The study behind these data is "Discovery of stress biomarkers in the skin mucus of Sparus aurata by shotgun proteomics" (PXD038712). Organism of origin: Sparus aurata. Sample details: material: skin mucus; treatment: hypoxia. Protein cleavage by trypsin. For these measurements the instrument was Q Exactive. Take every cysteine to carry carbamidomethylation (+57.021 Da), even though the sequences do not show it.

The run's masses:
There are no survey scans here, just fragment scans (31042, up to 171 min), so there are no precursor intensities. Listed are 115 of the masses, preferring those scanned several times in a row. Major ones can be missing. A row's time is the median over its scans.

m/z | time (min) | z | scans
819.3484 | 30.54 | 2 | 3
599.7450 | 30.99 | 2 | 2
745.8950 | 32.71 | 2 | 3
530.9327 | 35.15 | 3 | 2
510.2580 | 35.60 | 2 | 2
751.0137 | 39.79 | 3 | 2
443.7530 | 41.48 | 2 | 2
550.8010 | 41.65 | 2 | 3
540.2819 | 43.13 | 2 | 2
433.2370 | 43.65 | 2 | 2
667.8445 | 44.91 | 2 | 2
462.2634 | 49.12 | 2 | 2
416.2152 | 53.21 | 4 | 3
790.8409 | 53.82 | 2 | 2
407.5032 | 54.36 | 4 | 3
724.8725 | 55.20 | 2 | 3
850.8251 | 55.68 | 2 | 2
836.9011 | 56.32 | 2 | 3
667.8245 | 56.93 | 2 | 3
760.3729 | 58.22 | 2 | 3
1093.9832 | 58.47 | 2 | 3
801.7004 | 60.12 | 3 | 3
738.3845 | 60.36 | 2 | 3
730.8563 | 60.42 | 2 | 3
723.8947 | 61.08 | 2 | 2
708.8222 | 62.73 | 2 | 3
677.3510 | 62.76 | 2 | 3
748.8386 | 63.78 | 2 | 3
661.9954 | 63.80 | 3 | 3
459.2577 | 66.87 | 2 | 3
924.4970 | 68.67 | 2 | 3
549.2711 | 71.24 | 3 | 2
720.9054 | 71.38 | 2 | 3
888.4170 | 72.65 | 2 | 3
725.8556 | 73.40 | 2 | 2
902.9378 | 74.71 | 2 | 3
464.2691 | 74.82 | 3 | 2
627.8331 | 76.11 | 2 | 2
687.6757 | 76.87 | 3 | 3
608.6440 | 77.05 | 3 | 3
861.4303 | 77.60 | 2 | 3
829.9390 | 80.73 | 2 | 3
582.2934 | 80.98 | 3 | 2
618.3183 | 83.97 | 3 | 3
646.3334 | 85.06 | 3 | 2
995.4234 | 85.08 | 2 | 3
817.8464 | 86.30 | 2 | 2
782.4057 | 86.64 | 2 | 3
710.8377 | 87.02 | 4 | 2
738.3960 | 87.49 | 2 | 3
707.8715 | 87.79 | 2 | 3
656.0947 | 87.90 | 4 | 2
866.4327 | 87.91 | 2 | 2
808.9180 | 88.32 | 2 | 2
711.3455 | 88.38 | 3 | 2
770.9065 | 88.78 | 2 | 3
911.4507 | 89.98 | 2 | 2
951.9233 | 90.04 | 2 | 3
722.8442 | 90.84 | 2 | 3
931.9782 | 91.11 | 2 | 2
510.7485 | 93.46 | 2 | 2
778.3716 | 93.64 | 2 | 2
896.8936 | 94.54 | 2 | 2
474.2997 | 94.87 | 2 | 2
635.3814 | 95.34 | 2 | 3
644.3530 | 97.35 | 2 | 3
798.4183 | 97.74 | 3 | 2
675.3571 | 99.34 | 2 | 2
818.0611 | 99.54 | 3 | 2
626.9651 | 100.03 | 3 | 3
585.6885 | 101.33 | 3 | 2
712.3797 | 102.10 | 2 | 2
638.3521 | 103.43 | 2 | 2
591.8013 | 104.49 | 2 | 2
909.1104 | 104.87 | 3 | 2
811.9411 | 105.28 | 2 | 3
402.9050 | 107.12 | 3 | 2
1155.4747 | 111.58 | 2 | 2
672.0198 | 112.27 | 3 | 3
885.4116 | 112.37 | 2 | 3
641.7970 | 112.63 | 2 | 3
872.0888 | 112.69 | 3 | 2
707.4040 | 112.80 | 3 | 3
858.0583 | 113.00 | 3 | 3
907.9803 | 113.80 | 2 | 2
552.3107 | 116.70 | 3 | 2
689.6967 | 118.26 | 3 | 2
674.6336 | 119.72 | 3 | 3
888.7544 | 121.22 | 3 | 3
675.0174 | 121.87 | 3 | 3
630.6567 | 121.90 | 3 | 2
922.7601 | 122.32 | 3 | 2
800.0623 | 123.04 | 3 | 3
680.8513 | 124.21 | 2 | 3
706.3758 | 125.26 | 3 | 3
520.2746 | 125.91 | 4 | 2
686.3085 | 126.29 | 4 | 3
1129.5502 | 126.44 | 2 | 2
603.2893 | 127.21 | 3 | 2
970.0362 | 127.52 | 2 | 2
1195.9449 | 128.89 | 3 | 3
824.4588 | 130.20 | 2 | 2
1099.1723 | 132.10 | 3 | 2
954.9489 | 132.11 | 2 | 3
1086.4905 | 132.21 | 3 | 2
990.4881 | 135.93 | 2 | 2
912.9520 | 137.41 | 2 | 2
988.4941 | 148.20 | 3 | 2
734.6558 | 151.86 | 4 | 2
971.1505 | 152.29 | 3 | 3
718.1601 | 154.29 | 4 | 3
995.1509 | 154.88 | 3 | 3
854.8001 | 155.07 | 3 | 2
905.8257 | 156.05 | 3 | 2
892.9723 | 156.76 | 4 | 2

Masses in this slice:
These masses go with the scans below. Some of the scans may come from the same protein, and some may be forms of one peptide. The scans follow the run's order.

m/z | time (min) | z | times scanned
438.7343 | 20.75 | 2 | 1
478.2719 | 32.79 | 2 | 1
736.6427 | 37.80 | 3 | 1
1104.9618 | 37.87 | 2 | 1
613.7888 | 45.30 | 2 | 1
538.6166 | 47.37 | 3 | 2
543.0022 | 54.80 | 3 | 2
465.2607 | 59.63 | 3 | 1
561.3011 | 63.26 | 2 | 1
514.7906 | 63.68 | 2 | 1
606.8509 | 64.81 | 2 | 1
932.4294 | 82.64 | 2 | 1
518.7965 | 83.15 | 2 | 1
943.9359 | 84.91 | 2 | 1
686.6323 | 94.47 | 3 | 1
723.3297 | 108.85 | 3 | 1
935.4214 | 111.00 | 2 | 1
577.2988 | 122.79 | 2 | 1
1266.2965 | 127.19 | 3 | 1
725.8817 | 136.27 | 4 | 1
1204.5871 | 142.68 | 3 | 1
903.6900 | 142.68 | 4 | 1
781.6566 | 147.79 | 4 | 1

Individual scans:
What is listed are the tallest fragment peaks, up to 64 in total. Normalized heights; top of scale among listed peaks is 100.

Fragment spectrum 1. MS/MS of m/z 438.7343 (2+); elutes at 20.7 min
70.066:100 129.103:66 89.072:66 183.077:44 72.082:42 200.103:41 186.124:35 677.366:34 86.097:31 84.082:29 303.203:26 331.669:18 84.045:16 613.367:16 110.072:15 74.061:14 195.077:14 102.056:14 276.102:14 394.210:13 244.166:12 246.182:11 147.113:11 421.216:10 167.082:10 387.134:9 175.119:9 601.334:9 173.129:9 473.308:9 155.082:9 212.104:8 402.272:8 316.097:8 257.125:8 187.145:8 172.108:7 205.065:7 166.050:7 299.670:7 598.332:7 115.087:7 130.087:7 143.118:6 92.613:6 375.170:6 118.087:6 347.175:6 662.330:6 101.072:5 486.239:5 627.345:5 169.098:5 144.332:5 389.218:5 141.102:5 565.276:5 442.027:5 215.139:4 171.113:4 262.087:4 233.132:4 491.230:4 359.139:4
Peak assignments: {"V immonium": 72.08, "Q-NH3 immonium": 84.05, "K-NH3 immonium": 84.08, "Q immonium": 101.07, "y(1)": 118.09, "a(2)": 172.11, "b(2)-NH3": 183.08, "b(2)": 200.10, "y(2)": 246.18, "b(3)": 257.13, "int. GM(+15.99)A": 276.10, "y(3)": 303.20, "int. GM(+15.99)AV": 375.17, "b(4)-NH3": 387.13, "y(4)": 402.27, "y(5)": 473.31, "y(7)-CH4SO": 613.37, "y(7)": 677.37}
Best match: AQGM(+15.99)AVGKV (99%)
Protein: Prefoldin subunit 6 (PFDN6, A0A671WJ76)

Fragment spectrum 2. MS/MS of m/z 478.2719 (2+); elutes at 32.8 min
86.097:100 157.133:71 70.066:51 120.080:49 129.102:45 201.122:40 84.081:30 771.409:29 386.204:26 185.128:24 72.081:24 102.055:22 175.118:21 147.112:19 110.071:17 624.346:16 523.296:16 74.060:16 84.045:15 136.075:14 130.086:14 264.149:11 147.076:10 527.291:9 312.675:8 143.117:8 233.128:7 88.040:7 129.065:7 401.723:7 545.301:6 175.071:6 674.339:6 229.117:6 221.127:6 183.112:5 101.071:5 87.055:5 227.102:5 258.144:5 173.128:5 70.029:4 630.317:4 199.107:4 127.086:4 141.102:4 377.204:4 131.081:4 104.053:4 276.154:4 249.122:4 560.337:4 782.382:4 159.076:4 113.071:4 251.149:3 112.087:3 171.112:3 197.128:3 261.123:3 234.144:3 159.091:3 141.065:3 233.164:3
Peak assignments: {"T immonium": 74.06, "K-NH3 immonium": 84.08, "L/I immonium": 86.10, "R-NH3 immonium": 112.09, "F immonium": 120.08, "int. TG-CO": 131.08, "Y immonium": 136.08, "int. TG-H2O": 141.07, "a(2)": 157.13, "int. TG": 159.08, "y(1)": 175.12, "b(2)": 185.13, "int. FT-CO": 221.13, "int. FT": 249.12, "y(5)²⁺": 312.68, "y(6)-H2O²⁺": 377.20, "y(4)": 523.30, "y(5)": 624.35, "y(6)": 771.41}
Best match: AIFTGYKR (98%)
Protein: Large ribosomal subunit protein eL33 (RPL35A, A0A671THL9)

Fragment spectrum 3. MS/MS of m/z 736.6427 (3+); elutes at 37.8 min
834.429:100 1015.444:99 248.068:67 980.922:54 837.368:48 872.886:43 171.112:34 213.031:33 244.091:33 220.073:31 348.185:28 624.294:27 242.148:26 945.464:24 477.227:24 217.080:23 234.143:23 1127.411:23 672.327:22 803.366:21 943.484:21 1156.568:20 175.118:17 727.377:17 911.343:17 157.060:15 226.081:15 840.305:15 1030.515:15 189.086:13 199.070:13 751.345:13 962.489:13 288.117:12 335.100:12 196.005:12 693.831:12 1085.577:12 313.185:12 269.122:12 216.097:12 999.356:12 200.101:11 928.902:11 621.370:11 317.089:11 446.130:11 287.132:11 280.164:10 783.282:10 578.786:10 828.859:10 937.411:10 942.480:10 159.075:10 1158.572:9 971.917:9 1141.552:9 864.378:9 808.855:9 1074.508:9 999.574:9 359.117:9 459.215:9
Peak assignments: {"int. SE-CO": 189.09, "int. SE-H2O": 199.07, "int. EN-CO": 216.10, "int. SE": 217.08, "a(2)": 220.07, "int. EN-H2O": 226.08, "y(2)": 234.14, "int. EN": 244.09, "b(2)": 248.07, "int. SEA": 288.12, "b(3)-H2O": 317.09, "b(3)": 335.10, "y(3)": 348.19, "int. AGDD": 359.12, "b(4)-H2O": 446.13, "y(4)-H2O": 459.22, "y(4)": 477.23, "y(10)²⁺": 578.79, "y(5)": 624.29, "y(12)²⁺": 693.83, "y(13)²⁺": 751.35, "y(14)²⁺": 808.86, "y(15)-NH3²⁺": 828.86, "y(7)": 834.43, "y(15)²⁺": 837.37, "y(16)-NH3²⁺": 864.38, "y(16)²⁺": 872.89, "y(17)-NH3²⁺": 928.90, "y(17)²⁺": 937.41, "y(8)-NH3": 945.46, "y(8)": 962.49, "y(18)-H2O²⁺": 971.92, "y(18)²⁺": 980.92, "y(10)": 1156.57}
Best match: SCSEAGDDTEGHQPLFENSK (99%)
Protein: Adenosine deaminase RNA specific (adar, A0A671WCS5)

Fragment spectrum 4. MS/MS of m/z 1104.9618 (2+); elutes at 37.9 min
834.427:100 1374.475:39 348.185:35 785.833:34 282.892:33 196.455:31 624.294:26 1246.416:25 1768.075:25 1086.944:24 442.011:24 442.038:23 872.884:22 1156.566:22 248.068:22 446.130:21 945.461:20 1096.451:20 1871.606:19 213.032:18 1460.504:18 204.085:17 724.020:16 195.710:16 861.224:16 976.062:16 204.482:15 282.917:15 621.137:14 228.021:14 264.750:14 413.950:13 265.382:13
Peak assignments: {"b(2)": 248.07, "y(3)": 348.19, "b(4)-H2O": 446.13, "y(5)": 624.29, "y(7)": 834.43, "y(16)²⁺": 872.88, "y(8)-NH3": 945.46, "y(10)": 1156.57, "b(12)": 1246.42, "b(13)": 1374.48}
Best match: SCSEAGDDTEGHQPLFENSK at M+1 (90%)
Protein: Adenosine deaminase RNA specific (adar, A0A671WCS5)

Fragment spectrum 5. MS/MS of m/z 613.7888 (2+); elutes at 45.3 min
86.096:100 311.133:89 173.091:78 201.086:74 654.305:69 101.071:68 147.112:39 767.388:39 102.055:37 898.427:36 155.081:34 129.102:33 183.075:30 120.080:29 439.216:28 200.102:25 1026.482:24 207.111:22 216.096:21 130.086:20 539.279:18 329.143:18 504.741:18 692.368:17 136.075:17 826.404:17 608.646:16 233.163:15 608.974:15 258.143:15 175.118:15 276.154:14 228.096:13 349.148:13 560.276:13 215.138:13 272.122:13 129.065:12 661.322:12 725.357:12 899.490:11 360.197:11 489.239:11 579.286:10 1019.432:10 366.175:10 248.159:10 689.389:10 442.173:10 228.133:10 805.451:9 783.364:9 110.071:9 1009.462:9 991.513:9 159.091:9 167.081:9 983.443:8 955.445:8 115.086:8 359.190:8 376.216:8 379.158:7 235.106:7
Peak assignments: {"L/I immonium": 86.10, "Q immonium": 101.07, "a(1)": 102.06, "y(1)-H2O": 129.10, "y(1)-NH3": 130.09, "Y immonium": 136.08, "y(1)": 147.11, "a(2)": 173.09, "b(2)-H2O": 183.08, "int. AQ": 200.10, "b(2)": 201.09, "int. SQ": 216.10, "y(2)-H2O": 258.14, "y(2)": 276.15, "b(3)-H2O": 311.13, "b(3)": 329.14, "int. SQY": 379.16, "y(3)": 439.22, "b(4)-H2O": 442.17, "y(8)-H2O²⁺": 504.74, "y(5)": 654.31, "y(6)": 767.39, "y(7)": 898.43, "y(8)-NH3": 1009.46, "y(8)": 1026.48}
Best match: EAQMLSQYEK (99%)
Protein: Rapunzel 5 (rpz5, A0A671W2N1)

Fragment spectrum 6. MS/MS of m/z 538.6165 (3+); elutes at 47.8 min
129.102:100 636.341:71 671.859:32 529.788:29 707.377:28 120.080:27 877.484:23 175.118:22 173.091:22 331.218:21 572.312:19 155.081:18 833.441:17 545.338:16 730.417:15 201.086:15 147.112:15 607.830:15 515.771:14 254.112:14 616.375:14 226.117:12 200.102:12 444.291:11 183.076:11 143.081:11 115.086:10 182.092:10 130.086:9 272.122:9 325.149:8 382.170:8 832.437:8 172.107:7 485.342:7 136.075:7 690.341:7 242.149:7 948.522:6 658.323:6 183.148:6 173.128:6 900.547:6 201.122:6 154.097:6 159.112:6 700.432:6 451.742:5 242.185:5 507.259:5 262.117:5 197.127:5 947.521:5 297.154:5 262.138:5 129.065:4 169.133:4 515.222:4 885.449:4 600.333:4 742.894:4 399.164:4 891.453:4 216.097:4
Peak assignments: {"int. AA-CO": 115.09, "int. AG": 129.07, "int. AA": 143.08, "a(2)": 173.09, "y(1)": 175.12, "b(2)-H2O": 183.08, "int. AAG": 200.10, "b(2)": 201.09, "int. LQ": 242.15, "b(3)-H2O": 254.11, "b(3)": 272.12, "b(4)-H2O": 325.15, "y(2)": 331.22, "b(5)-H2O": 382.17, "y(8)²⁺": 451.74, "y(9)-NH3²⁺": 507.26, "y(9)²⁺": 515.77, "y(10)²⁺": 572.31, "y(11)²⁺": 607.83, "y(12)²⁺": 636.34, "y(6)-NH3": 658.32, "y(13)²⁺": 671.86, "y(14)²⁺": 707.38, "y(15)²⁺": 742.89, "y(8)-NH3": 885.45}
Best match: EAAAGALQNITAGDRR (99%)
Protein: Plakophilin 3a (PKP3, A0A671U4I6)

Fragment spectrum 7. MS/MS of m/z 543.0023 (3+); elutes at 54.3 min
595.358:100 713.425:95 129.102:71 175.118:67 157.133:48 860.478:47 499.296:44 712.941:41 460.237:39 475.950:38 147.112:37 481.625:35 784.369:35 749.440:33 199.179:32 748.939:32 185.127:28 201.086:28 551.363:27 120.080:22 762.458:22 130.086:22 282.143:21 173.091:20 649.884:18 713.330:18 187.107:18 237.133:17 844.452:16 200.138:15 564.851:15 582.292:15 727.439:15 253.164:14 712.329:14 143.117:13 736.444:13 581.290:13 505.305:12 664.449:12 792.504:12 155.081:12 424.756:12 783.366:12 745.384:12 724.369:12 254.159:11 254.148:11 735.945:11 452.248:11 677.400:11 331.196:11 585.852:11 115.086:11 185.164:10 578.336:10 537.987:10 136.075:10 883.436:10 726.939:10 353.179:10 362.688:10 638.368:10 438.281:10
Peak assignments: {"a(2)": 157.13, "y(1)": 175.12, "b(2)": 185.13, "y(7)-NH3²⁺": 424.76, "b(4)": 438.28, "y(13)³⁺": 481.63, "y(4)": 499.30, "y(14)³⁺": 505.31, "b(11)²⁺": 564.85, "int. PRPVAG": 578.34, "y(11)²⁺": 595.36, "y(5)-NH3": 638.37, "b(13)²⁺": 677.40, "y(13)-NH3²⁺": 713.43, "b(14)²⁺": 726.94, "b(14)²⁺ M+1": 727.44, "y(14)-NH3²⁺": 748.94, "y(14)-NH3²⁺ M+1": 749.44, "b(8)": 762.46}
Best match: IAPRPVAGPLRPQVR (90%)
Protein: 60S ribosomal protein L13 (RPL13, A0A671XSV9)
Probably mixed in: EAVAMESFAK/2 at m/z 541.76, with y(1) 147.11, b(2) 201.09, y(4) 452.25, y(5) 581.29, y(6) 712.33, y(7) 783.37

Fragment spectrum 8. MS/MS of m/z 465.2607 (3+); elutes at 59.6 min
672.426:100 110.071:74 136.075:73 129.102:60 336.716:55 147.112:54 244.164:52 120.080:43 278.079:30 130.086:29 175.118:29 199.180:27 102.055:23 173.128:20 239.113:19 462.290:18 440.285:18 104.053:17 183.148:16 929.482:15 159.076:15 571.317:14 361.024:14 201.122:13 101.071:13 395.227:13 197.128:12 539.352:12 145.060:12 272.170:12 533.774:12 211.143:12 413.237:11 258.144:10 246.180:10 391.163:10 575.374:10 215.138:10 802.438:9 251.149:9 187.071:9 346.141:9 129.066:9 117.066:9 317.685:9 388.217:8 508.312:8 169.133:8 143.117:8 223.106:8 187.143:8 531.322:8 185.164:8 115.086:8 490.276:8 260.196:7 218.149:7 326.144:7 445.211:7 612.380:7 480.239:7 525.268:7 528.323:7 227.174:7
Peak assignments: {"M immonium": 104.05, "H immonium": 110.07, "y(1)-H2O": 129.10, "y(1)-NH3": 130.09, "y(1)": 147.11, "a(2)": 199.18, "b(2)": 227.17, "y(2)": 246.18, "int. TSH": 326.14, "y(9)²⁺": 533.77, "y(5)": 571.32, "y(8)": 929.48}
Best match: LLTHNMLTSHVK (99%)
Protein: Multifunctional methyltransferase subunit TRM112-like protein (TRMT112, A0A671XIG0)
Probably mixed in: SGIPITTIK/2 at m/z 465.29, with b(2) 145.06, b(3) 258.14, y(2) 260.20, y(4) 462.29, y(5) 575.37, y(6) 672.43

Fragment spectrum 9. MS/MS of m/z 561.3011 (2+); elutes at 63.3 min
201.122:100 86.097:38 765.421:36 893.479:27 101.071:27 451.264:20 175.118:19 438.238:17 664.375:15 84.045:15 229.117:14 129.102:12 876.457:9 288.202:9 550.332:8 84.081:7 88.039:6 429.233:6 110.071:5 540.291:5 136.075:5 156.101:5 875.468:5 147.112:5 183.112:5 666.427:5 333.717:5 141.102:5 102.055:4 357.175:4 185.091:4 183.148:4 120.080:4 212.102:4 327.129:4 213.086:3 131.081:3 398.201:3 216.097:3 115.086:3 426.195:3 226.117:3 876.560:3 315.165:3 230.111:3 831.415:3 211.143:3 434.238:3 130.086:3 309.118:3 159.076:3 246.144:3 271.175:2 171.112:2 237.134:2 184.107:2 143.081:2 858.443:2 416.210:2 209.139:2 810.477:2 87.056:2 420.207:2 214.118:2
Peak assignments: {"Q-NH3 immonium": 84.05, "L/I immonium": 86.10, "N immonium": 87.06, "a(1)": 88.04, "Q immonium": 101.07, "Y immonium": 136.08, "y(1)": 175.12, "a(2)": 201.12, "int. QT-H2O": 212.10, "int. NV": 214.12, "int. TN": 216.10, "b(2)": 229.12, "int. QT": 230.11, "y(2)-NH3": 271.18, "y(2)": 288.20, "int. TNV": 315.17, "b(3)": 357.18, "y(3)-NH3": 434.24, "y(7)-H2O²⁺": 438.24, "y(3)": 451.26, "y(4)": 550.33, "y(5)": 664.38, "y(6)": 765.42, "y(7)-H2O": 875.47, "y(7)-NH3": 876.46, "y(7)": 893.48}
Best match: DIQTNVYIR (99%)
Protein: 26S proteasome non-ATPase regulatory subunit 8 (PSMD8, A0A671XM59)

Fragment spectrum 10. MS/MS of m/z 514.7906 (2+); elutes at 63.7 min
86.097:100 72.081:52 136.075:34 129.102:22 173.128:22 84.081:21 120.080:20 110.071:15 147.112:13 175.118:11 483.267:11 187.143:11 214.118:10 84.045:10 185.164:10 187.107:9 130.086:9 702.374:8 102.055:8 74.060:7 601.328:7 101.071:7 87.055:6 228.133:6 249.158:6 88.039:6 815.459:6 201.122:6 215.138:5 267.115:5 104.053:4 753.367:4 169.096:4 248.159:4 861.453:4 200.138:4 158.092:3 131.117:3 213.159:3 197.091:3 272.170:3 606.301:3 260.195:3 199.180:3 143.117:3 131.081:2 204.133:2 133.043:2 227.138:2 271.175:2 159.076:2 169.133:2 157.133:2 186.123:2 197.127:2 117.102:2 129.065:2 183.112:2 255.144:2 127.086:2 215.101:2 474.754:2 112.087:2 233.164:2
Peak assignments: {"V immonium": 72.08, "T immonium": 74.06, "E-H2O immonium": 84.05, "L/I immonium": 86.10, "N immonium": 87.06, "E immonium": 102.06, "R-NH3 immonium": 112.09, "y(1)-NH3": 158.09, "y(1)": 175.12, "a(2)": 186.12, "b(2)-NH3": 197.09, "b(2)": 214.12, "y(2)-NH3": 255.14, "y(2)": 272.17, "y(5)": 601.33, "y(6)": 702.37, "y(7)": 815.46}
Best match: VNLTSELPR (99%)
Protein: Isoleucine--tRNA ligase, mitochondrial (IARS2, A0A671VXN5)

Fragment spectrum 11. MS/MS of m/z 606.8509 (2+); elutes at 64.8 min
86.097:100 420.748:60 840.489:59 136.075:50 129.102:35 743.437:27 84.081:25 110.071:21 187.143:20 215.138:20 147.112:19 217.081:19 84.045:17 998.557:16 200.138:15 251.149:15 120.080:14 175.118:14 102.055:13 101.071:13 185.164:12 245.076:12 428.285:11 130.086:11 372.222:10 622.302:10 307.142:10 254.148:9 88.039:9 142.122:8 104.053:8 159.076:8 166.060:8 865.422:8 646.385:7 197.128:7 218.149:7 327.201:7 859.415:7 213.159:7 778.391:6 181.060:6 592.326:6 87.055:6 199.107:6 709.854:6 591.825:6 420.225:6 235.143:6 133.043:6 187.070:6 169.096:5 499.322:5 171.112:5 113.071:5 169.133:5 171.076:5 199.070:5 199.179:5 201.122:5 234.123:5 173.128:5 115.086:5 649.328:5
Peak assignments: {"L/I immonium": 86.10, "y(1)": 175.12, "a(2)": 187.14, "b(2)-H2O": 197.13, "b(2)": 215.14, "b(3)-H2O": 254.15, "y(7)²⁺": 372.22, "y(8)²⁺": 420.75, "y(6)": 646.39, "y(7)": 743.44, "y(8)": 840.49, "y(10)": 998.56}
Best match: LTGTPPASLISR (90%)
Protein: mitogen-activated protein kinase (mapk14b, A0A671WKI9)
Probably mixed in: EGYSGVAMLCK/2 at m/z 607.78, with y(1) 147.11, b(2) 187.07, y(2) 307.14, y(3) 420.23, y(5) 622.30, y(7) 778.39, y(8) 865.42

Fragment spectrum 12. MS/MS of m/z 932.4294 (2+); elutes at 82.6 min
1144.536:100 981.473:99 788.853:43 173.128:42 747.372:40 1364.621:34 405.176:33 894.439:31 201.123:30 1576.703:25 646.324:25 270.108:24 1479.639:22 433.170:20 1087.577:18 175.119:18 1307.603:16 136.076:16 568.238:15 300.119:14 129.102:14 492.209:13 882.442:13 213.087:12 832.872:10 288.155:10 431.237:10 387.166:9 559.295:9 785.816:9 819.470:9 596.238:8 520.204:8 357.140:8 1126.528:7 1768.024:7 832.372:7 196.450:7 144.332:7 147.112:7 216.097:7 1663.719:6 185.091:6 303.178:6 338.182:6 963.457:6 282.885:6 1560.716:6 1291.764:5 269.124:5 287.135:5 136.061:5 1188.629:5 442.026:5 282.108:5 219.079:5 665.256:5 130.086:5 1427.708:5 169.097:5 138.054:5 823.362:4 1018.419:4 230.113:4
Peak assignments: {"Y immonium": 136.08, "a(2)": 173.13, "y(1)": 175.12, "int. SP": 185.09, "b(2)": 201.12, "int. PD": 213.09, "int. SQ": 216.10, "int. PDG": 270.11, "int. SPD-H2O": 282.11, "b(3)": 288.16, "int. SPD": 300.12, "y(2)": 303.18, "int. SPDG": 357.14, "y(3)": 431.24, "int. PDGY": 433.17, "y(4)": 559.30, "int. PDGYY": 596.24, "y(5)": 646.32, "y(6)": 747.37, "y(13)²⁺": 788.85, "y(14)-H2O²⁺": 823.36, "y(14)²⁺": 832.37, "y(14)²⁺ M+1": 832.87, "y(7)": 894.44, "y(8)-H2O": 963.46, "y(8)": 981.47, "y(9)-H2O": 1126.53, "y(9)": 1144.54, "y(10)": 1307.60, "y(11)": 1364.62, "y(12)": 1479.64, "y(13)": 1576.70, "y(14)": 1663.72}
Best match: SLSPDGYYSFTSQQQR (99%)
Protein: 26S proteasome non-ATPase regulatory subunit 8 (PSMD8, A0A671XM59)

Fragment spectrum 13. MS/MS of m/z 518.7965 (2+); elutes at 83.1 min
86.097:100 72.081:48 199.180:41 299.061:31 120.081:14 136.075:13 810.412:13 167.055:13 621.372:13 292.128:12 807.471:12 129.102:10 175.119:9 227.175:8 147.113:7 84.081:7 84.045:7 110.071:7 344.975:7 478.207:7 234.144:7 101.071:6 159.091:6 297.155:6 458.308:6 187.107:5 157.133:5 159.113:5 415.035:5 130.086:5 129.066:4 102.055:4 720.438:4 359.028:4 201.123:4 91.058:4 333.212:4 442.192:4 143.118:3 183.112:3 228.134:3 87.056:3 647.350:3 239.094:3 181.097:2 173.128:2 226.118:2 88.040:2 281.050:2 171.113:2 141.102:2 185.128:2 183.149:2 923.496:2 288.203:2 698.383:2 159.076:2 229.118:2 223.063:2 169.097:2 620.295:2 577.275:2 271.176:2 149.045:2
Peak assignments: {"V immonium": 72.08, "Q-NH3 immonium": 84.05, "K-NH3 immonium": 84.08, "L/I immonium": 86.10, "Q immonium": 101.07, "y(1)-H2O": 129.10, "y(1)-NH3": 130.09, "Y immonium": 136.08, "y(1)": 147.11, "W immonium": 159.09, "int. VS-CO": 159.11, "int. VS-H2O": 169.10, "int. VS": 187.11, "a(2)": 199.18, "b(2)": 227.18, "y(2)": 234.14, "int. YQ": 292.13, "y(3)": 333.21, "int. YQW": 478.21, "int. YQWV": 577.28, "y(5)": 647.35, "y(6)": 810.41, "y(7)": 923.50}
Best match: LIYQWVSK (99%)
Protein: Vacuolar protein-sorting-associated protein 25 (VPS25, A0A671YDV4)

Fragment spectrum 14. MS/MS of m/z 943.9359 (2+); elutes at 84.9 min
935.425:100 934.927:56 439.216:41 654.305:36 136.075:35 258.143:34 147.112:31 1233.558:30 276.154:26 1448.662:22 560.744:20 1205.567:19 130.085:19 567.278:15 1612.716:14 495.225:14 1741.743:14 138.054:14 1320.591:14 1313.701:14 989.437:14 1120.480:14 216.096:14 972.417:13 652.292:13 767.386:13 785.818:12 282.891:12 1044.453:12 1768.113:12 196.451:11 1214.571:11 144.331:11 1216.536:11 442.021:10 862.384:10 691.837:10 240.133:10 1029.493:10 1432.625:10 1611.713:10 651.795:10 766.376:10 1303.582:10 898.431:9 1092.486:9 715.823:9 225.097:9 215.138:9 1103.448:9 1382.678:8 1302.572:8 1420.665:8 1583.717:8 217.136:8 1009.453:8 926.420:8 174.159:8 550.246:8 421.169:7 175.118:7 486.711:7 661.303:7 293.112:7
Compared with scan 5, the neutral mass is about 660.29 Da heavier. The peaks in common include scan 5's y(1), y(2), y(3), y(5), y(6) and y(7). Shifted by that mass: that scan's b(3) to 989.44 (b(8) here).
Peak assignments: {"y(1)-NH3": 130.09, "Y immonium": 136.08, "y(1)": 147.11, "int. SQ": 216.10, "b(2)-H2O": 225.10, "y(2)-H2O": 258.14, "y(2)": 276.15, "int. YE": 293.11, "int. QYE": 421.17, "y(3)": 439.22, "b(8)-NH3²⁺": 486.71, "b(8)²⁺": 495.23, "y(4)-NH3": 550.25, "b(9)²⁺": 560.74, "y(4)": 567.28, "b(11)-H2O²⁺": 651.80, "b(11)-NH3²⁺": 652.29, "y(5)": 654.31, "b(5)": 661.30, "y(11)²⁺": 691.84, "b(12)-H2O²⁺": 715.82, "y(6)": 767.39, "y(7)": 898.43, "precursor-H2O²⁺": 934.93, "precursor-NH3²⁺": 935.43, "b(8)-NH3": 972.42, "b(8)": 989.44, "y(8)-NH3": 1009.45, "a(9)": 1092.49, "b(9)-NH3": 1103.45, "b(9)": 1120.48, "a(10)": 1205.57, "b(10)-NH3": 1216.54, "b(10)": 1233.56, "b(11)-H2O": 1302.57, "b(11)-NH3": 1303.58, "b(11)": 1320.59, "y(11)": 1382.68, "a(12)": 1420.67, "b(12)": 1448.66, "a(13)": 1583.72, "b(13)": 1611.71, "b(13) M+1": 1612.72}
Best match: QNFDREAQMLSQYEK (99%)
Protein: Rapunzel 5 (rpz5, A0A671W2N1)

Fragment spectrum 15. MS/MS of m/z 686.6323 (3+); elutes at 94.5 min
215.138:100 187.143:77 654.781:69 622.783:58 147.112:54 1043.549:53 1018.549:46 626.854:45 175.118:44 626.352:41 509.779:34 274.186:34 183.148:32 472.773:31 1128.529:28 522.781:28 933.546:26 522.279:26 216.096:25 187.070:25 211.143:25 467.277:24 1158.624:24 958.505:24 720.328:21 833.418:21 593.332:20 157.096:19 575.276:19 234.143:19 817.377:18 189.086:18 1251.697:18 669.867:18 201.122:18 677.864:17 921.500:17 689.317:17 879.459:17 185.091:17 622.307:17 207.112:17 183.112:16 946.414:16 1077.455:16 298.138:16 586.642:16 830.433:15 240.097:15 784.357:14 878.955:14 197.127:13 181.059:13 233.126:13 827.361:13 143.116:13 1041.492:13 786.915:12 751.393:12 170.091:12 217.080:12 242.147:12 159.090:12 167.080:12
Peak assignments: {"y(1)": 175.12, "y(2)": 274.19, "y(5)": 575.28, "y(6)": 689.32, "y(7)": 817.38, "y(8)": 946.41, "y(9)": 1077.46}
Best match: YSQELQTMMEQNADDVR (90%)
Protein: Apolipoprotein Ea (A0A671Z2J6)

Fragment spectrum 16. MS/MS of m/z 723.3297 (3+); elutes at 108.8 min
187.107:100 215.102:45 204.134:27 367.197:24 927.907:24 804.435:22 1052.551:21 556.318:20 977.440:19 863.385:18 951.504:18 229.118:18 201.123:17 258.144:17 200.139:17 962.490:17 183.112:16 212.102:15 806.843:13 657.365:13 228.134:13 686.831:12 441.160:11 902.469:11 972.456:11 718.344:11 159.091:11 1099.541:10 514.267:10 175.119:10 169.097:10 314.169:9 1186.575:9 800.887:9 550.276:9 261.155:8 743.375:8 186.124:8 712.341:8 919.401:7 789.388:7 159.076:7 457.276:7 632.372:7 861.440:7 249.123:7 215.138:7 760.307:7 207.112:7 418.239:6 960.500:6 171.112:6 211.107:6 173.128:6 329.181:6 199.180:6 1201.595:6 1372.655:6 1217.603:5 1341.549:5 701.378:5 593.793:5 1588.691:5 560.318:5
Peak assignments: {"y(2)-H2O": 186.12, "a(2)": 187.11, "y(2)": 204.13, "b(2)": 215.10, "y(4)-NH3²⁺": 249.12, "b(3)": 314.17, "y(3)": 367.20, "y(4)": 514.27, "y(12)²⁺": 806.84, "y(13)²⁺": 863.39, "y(14)-NH3²⁺": 919.40, "y(14)²⁺": 927.91, "y(15)²⁺": 977.44}
Best match: DVVEINNFREDCYFYGK (90%)
Protein: Rapunzel 5 (rpz5, A0A671W2N1)
Probably mixed in: GTAYTFFTPGNLR/2 at m/z 722.87, with b(2) 159.08, y(1) 175.12, y(5) 556.32, y(6) 657.37, y(7) 804.44, y(8) 951.50, y(9) 1052.55

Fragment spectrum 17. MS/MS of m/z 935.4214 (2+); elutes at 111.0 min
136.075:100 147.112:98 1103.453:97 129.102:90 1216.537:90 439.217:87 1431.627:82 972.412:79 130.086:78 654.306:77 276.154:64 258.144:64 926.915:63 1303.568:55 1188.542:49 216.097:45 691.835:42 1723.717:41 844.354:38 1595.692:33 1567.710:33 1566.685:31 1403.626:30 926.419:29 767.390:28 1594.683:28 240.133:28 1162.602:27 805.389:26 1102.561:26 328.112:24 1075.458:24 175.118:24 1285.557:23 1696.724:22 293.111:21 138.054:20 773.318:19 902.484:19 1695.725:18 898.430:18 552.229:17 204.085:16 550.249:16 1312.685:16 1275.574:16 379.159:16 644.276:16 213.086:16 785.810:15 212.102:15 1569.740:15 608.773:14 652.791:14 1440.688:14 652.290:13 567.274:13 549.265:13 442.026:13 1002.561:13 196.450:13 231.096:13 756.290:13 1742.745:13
Relative to scan 14, the neutral mass is about 17.03 Da lighter. Shared peaks include scan 14's y(1), y(2), y(3), y(4), y(5), y(6), y(7) and y(11)²⁺. Moved by the same mass, divided by the ion's charge: that scan's b(5) to 644.28, b(8) to 972.41, b(9) to 1103.45, b(9)²⁺ to 552.23, b(10) to 1216.54.
Peak assignments: {"y(1)-H2O": 129.10, "y(1)-NH3": 130.09, "Y immonium": 136.08, "y(1)": 147.11, "int. SQ": 216.10, "y(2)-H2O": 258.14, "y(2)": 276.15, "int. YE": 293.11, "int. SQY": 379.16, "y(3)": 439.22, "y(9)²⁺": 549.27, "y(4)-NH3": 550.25, "b(9)²⁺": 552.23, "y(4)": 567.27, "b(10)²⁺": 608.77, "b(5)": 644.28, "b(11)²⁺": 652.29, "b(11)²⁺ M+1": 652.79, "y(5)": 654.31, "y(11)²⁺": 691.84, "b(6)-NH3": 756.29, "y(6)": 767.39, "b(6)": 773.32, "b(7)": 844.35, "y(7)": 898.43, "precursor-H2O²⁺": 926.42, "precursor-NH3²⁺": 926.92, "b(8)": 972.41, "a(9)": 1075.46, "b(9)": 1103.45, "a(10)": 1188.54, "b(10)": 1216.54, "a(11)": 1275.57, "b(11)-H2O": 1285.56, "b(11)": 1303.57, "a(12)": 1403.63, "b(12)": 1431.63, "a(13)": 1566.69, "b(13)": 1594.68, "b(13) M+1": 1595.69, "a(14)": 1695.73, "a(14) M+1": 1696.72, "b(14)": 1723.72}
Best match: (-17.03)-QNFDREAQMLSQYEK (99%)
Protein: Rapunzel 5 (rpz5, A0A671W2N1)

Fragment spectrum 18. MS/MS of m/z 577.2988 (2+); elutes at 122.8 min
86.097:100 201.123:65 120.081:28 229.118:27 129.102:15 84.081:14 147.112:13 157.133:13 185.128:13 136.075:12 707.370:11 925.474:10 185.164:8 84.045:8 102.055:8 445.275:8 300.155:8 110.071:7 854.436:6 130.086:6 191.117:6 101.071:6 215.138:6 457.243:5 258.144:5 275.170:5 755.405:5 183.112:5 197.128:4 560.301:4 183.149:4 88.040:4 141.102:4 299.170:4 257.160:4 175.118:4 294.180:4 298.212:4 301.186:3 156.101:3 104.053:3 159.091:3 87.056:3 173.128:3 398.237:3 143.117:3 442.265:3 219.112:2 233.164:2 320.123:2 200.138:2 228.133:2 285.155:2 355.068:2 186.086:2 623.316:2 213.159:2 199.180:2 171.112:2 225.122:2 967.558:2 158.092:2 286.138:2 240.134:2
Peak assignments: {"Q-NH3 immonium": 84.05, "K-NH3 immonium": 84.08, "L/I immonium": 86.10, "a(1)": 88.04, "Q immonium": 101.07, "F immonium": 120.08, "y(1)-H2O": 129.10, "y(1)-NH3": 130.09, "int. GL-CO": 143.12, "y(1)": 147.11, "int. IA-CO": 157.13, "int. GL": 171.11, "int. IA": 185.13, "int. AF-CO": 191.12, "a(2)": 201.12, "int. AF": 219.11, "b(2)": 229.12, "y(2)-H2O": 257.16, "y(2)-NH3": 258.14, "y(2)": 275.17, "int. DGL": 286.14, "int. GLQ": 299.17, "b(3)": 300.16, "int. FDG": 320.12, "y(4)": 445.28, "y(5)": 560.30, "y(6)": 707.37, "y(7)": 854.44, "y(8)": 925.47}
Best match: DIAFFDGLQK (99%)
Protein: Plakophilin 3a (PKP3, A0A671U4I6)

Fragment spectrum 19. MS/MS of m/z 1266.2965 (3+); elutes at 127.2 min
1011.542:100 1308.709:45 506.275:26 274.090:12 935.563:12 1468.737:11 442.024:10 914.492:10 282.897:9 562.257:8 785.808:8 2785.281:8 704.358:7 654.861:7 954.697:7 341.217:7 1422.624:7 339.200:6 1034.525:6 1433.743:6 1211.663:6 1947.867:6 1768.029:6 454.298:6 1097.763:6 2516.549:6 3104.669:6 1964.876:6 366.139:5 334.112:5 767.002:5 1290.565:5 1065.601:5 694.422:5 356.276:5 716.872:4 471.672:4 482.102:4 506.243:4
Peak assignments: {"b(6)-NH3²⁺": 339.20, "y(9)²⁺": 506.28, "y(12)²⁺": 654.86, "b(6)": 694.42, "y(6)": 704.36, "y(8)": 914.49, "b(8)": 935.56, "y(9)": 1011.54, "y(11)": 1211.66, "y(12)": 1308.71, "y(13)": 1468.74}
Best match: LQLNKPQLPLGSSSDSDGSGSGTTCPSLPPLTADELR at M+1 (60%)
Protein: Adenosine deaminase RNA specific (adar, A0A671WCS5), if the peptide is right

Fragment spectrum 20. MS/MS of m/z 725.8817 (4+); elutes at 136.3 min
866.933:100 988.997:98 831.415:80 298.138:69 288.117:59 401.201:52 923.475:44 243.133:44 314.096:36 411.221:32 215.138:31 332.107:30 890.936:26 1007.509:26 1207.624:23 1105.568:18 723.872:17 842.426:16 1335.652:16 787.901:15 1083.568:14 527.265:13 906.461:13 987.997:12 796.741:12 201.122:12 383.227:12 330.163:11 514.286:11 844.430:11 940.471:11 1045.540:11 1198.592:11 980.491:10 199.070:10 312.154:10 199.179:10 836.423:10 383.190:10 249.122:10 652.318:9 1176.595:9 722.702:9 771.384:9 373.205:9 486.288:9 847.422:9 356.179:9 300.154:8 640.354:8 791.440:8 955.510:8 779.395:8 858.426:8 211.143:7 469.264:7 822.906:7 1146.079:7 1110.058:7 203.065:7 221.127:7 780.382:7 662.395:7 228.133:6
Peak assignments: {"b(3)": 288.12, "int. PAE": 298.14, "int. GEL": 300.15, "a(4)": 373.21, "b(4)-H2O": 383.19, "b(4)": 401.20, "int. IPAE": 411.22, "a(5)": 486.29, "b(5)": 514.29, "y(4)": 527.27, "y(5)": 640.35, "y(6)": 771.38, "y(7)": 842.43, "y(15)²⁺": 847.42, "y(16)²⁺": 890.94, "y(17)²⁺": 940.47, "y(8)": 955.51, "y(18)-NH3²⁺": 980.49, "y(18)²⁺": 989.00, "y(19)²⁺": 1045.54, "y(9)": 1083.57, "y(20)²⁺": 1110.06, "y(10)": 1198.59, "y(11)": 1335.65}
Best match: TGELIPAELPVSGSTLHDQIAMLSHQR (99%)
Protein: Adenosine deaminase RNA specific (adar, A0A671WCS5)
Probably mixed in: LESLTDEINFLR/2 at m/z 725.38, with b(2) 243.13, b(3) 330.16, y(5) 662.40, y(6) 791.44, y(7) 906.46, y(8) 1007.51, y(10) 1207.62

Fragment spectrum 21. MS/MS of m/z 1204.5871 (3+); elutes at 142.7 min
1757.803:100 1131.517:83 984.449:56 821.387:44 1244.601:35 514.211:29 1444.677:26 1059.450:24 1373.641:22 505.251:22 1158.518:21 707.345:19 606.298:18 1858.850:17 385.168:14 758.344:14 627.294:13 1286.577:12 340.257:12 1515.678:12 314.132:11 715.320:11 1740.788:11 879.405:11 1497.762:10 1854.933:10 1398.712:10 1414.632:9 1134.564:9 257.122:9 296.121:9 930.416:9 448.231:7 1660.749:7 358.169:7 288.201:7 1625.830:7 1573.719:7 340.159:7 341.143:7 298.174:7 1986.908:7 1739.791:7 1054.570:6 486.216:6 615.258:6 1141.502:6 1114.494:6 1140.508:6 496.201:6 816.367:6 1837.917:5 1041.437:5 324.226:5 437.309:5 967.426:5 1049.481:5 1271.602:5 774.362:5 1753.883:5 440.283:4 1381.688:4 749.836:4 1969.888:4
Peak assignments: {"int. QQ": 257.12, "y(2)": 288.20, "int. PSE-H2O": 296.12, "int. PLS": 298.17, "int. PSE": 314.13, "int. LIP": 324.23, "int. QQT-H2O": 340.16, "b(3)": 340.26, "int. QQT": 358.17, "int. PSEA": 385.17, "b(4)": 437.31, "y(3)": 448.23, "y(4)": 505.25, "int. PSEAE": 514.21, "y(5)": 606.30, "int. PSEAEI": 627.29, "y(6)": 707.35, "y(7)": 821.39, "y(15)²⁺": 879.41, "y(8)-NH3": 967.43, "y(8)": 984.45, "y(18)-NH3²⁺": 1049.48, "b(11)": 1054.57, "y(9)-NH3": 1114.49, "y(9)": 1131.52, "y(10)": 1244.60, "y(11)": 1373.64, "b(14)": 1398.71, "y(12)": 1444.68, "b(15)": 1497.76, "y(13)": 1573.72, "b(16)": 1625.83, "y(14)": 1660.75, "y(15)-H2O": 1739.79, "y(15)-NH3": 1740.79, "b(17)": 1753.88, "y(15)": 1757.80, "b(18)-NH3": 1837.92, "b(18)": 1854.93, "y(16)": 1858.85, "y(17)-NH3": 1969.89, "y(17)": 1986.91}
Best match: ILIPLSGSSGETNEVQQTPSEAEIFYNTTGCLR (99%)
Protein: Plakophilin 3a (PKP3, A0A671U4I6)

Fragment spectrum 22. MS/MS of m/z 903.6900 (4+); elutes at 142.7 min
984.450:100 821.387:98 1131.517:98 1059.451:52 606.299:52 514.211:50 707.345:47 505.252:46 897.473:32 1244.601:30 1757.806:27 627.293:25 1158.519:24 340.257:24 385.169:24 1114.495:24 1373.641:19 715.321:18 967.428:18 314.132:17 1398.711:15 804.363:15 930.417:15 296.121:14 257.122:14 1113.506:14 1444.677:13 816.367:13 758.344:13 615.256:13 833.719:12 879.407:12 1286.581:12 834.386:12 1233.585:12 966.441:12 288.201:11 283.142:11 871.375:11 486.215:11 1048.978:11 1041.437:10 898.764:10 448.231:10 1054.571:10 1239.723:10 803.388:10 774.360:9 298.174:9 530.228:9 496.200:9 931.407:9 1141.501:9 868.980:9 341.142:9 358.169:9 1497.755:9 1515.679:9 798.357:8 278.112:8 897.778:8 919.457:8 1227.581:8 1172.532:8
Same neutral mass as scan 21, in a different charge state and at about the same time. The peaks in common include scan 21's y(7), y(8), y(9), y(10), y(11), y(12), y(15) and y(15)²⁺.
Peak assignments: {"int. QQ": 257.12, "int. YN": 278.11, "y(2)": 288.20, "int. PSE-H2O": 296.12, "int. PLS": 298.17, "int. PSE": 314.13, "b(3)": 340.26, "int. QQT": 358.17, "int. PSEA": 385.17, "y(3)": 448.23, "y(4)": 505.25, "int. PSEAE": 514.21, "y(5)": 606.30, "int. PSEAEI": 627.29, "y(6)": 707.35, "y(7)-NH3": 804.36, "y(7)": 821.39, "y(15)²⁺": 879.41, "y(8)-H2O": 966.44, "y(8)-NH3": 967.43, "y(8)": 984.45, "y(18)-H2O²⁺": 1048.98, "b(11)": 1054.57, "y(9)-H2O": 1113.51, "y(9)-NH3": 1114.50, "y(9)": 1131.52, "y(10)-NH3": 1227.58, "y(10)": 1244.60, "y(11)": 1373.64, "b(14)": 1398.71, "y(12)": 1444.68, "y(15)": 1757.81}
Best match: ILIPLSGSSGETNEVQQTPSEAEIFYNTTGCLR (99%)
Protein: Plakophilin 3a (PKP3, A0A671U4I6)

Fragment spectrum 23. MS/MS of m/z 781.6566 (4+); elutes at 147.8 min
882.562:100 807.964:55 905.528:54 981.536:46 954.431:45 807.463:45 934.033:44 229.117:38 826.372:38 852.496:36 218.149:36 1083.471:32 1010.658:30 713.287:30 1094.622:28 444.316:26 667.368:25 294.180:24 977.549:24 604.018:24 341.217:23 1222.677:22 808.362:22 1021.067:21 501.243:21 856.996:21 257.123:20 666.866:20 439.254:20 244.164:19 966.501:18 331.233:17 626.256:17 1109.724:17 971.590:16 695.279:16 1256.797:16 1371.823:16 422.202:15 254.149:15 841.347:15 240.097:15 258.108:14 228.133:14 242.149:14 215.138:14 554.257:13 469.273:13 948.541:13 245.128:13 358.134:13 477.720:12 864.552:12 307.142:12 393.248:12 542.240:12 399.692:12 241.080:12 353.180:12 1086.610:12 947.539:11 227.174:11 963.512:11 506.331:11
Peak assignments: {"y(2)": 218.15, "int. LL": 227.17, "b(2)": 229.12, "int. QE-H2O": 240.10, "int. LQ": 242.15, "int. GPV": 254.15, "int. QE": 258.11, "y(3)": 331.23, "int. NQD": 358.13, "int. PLLD": 439.25, "y(4)": 444.32, "b(8)²⁺": 477.72, "b(9)²⁺": 542.24, "int. PVNQD": 554.26, "y(16)³⁺": 604.02, "b(5)": 626.26, "b(6)-H2O": 695.28, "b(6)": 713.29, "y(14)²⁺": 807.46, "y(14)²⁺ M+1": 807.96, "b(7)-H2O": 808.36, "b(7)": 826.37, "y(15)²⁺": 857.00, "y(8)-H2O": 864.55, "y(8)": 882.56, "y(16)²⁺": 905.53, "y(17)²⁺": 934.03, "b(8)": 954.43, "y(18)²⁺": 977.55, "y(9)": 1010.66, "y(19)²⁺": 1021.07, "b(9)": 1083.47, "y(10)": 1109.72, "y(11)": 1256.80, "y(12)": 1371.82}
Best match: LDMEHSLQESSGPVNQDFVKPLLDLLAK (99%)
Protein: Rapunzel 5 (rpz5, A0A671W2N1)

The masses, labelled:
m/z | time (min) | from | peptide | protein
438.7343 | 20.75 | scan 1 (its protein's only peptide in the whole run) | AQGM(+15.99)AVGKV | PFDN6 (rests on one peptide)
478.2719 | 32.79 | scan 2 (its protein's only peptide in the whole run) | AIFTGYKR | RPL35A (rests on one peptide)
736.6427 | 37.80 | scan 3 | SCSEAGDDTEGHQPLFENSK | adar
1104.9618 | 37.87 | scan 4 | SCSEAGDDTEGHQPLFENSK at M+1 | adar
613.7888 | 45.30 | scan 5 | EAQMLSQYEK | rpz5
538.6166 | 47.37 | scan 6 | EAAAGALQNITAGDRR | PKP3
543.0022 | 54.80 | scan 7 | IAPRPVAGPLRPQVR | RPL13
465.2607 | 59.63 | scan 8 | LLTHNMLTSHVK | TRMT112
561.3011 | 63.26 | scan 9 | DIQTNVYIR | PSMD8
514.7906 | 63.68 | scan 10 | VNLTSELPR | IARS2
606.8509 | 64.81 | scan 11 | LTGTPPASLISR | mapk14b
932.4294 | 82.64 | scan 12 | SLSPDGYYSFTSQQQR | PSMD8
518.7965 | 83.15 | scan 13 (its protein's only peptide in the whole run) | LIYQWVSK | VPS25 (rests on one peptide)
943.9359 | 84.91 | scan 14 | QNFDREAQMLSQYEK | rpz5
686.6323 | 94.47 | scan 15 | YSQELQTMMEQNADDVR | Apolipoprotein Ea (A0A671Z2J6)
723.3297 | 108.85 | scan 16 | DVVEINNFREDCYFYGK | rpz5
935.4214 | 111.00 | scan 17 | (-17.03)-QNFDREAQMLSQYEK | rpz5
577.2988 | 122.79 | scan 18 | DIAFFDGLQK | PKP3
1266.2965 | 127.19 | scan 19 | LQLNKPQLPLGSSSDSDGSGSGTTCPSLPPLTADELR at M+1 (uncertain) | adar, if the peptide is right
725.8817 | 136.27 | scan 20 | TGELIPAELPVSGSTLHDQIAMLSHQR | adar
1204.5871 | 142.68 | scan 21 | ILIPLSGSSGETNEVQQTPSEAEIFYNTTGCLR | PKP3
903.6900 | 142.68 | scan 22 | ILIPLSGSSGETNEVQQTPSEAEIFYNTTGCLR | PKP3
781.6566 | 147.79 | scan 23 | LDMEHSLQESSGPVNQDFVKPLLDLLAK | rpz5

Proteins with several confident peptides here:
- Scans 3, 4 and 20: 2 peptides of Adenosine deaminase RNA specific (adar, A0A671WCS5). These scans cover residues 953-979 and 1100-1119 of its 1378 residues. Scan 19 may belong here too.
- Scans 5, 14, 16, 17 and 23: 4 peptides of Rapunzel 5 (rpz5, A0A671W2N1). These scans cover residues 95-109, 238-265 and 366-382 of its 393 residues.
- Scans 6, 18, 21 and 22: 3 peptides of Plakophilin 3a (PKP3, A0A671U4I6). These scans cover residues 501-533, 673-688 and 785-794 of its 847 residues.
- Scans 9 and 12: 2 peptides of 26S proteasome non-ATPase regulatory subunit 8 (PSMD8, A0A671XM59). These scans cover residues 134-142 and 224-239 of its 265 residues.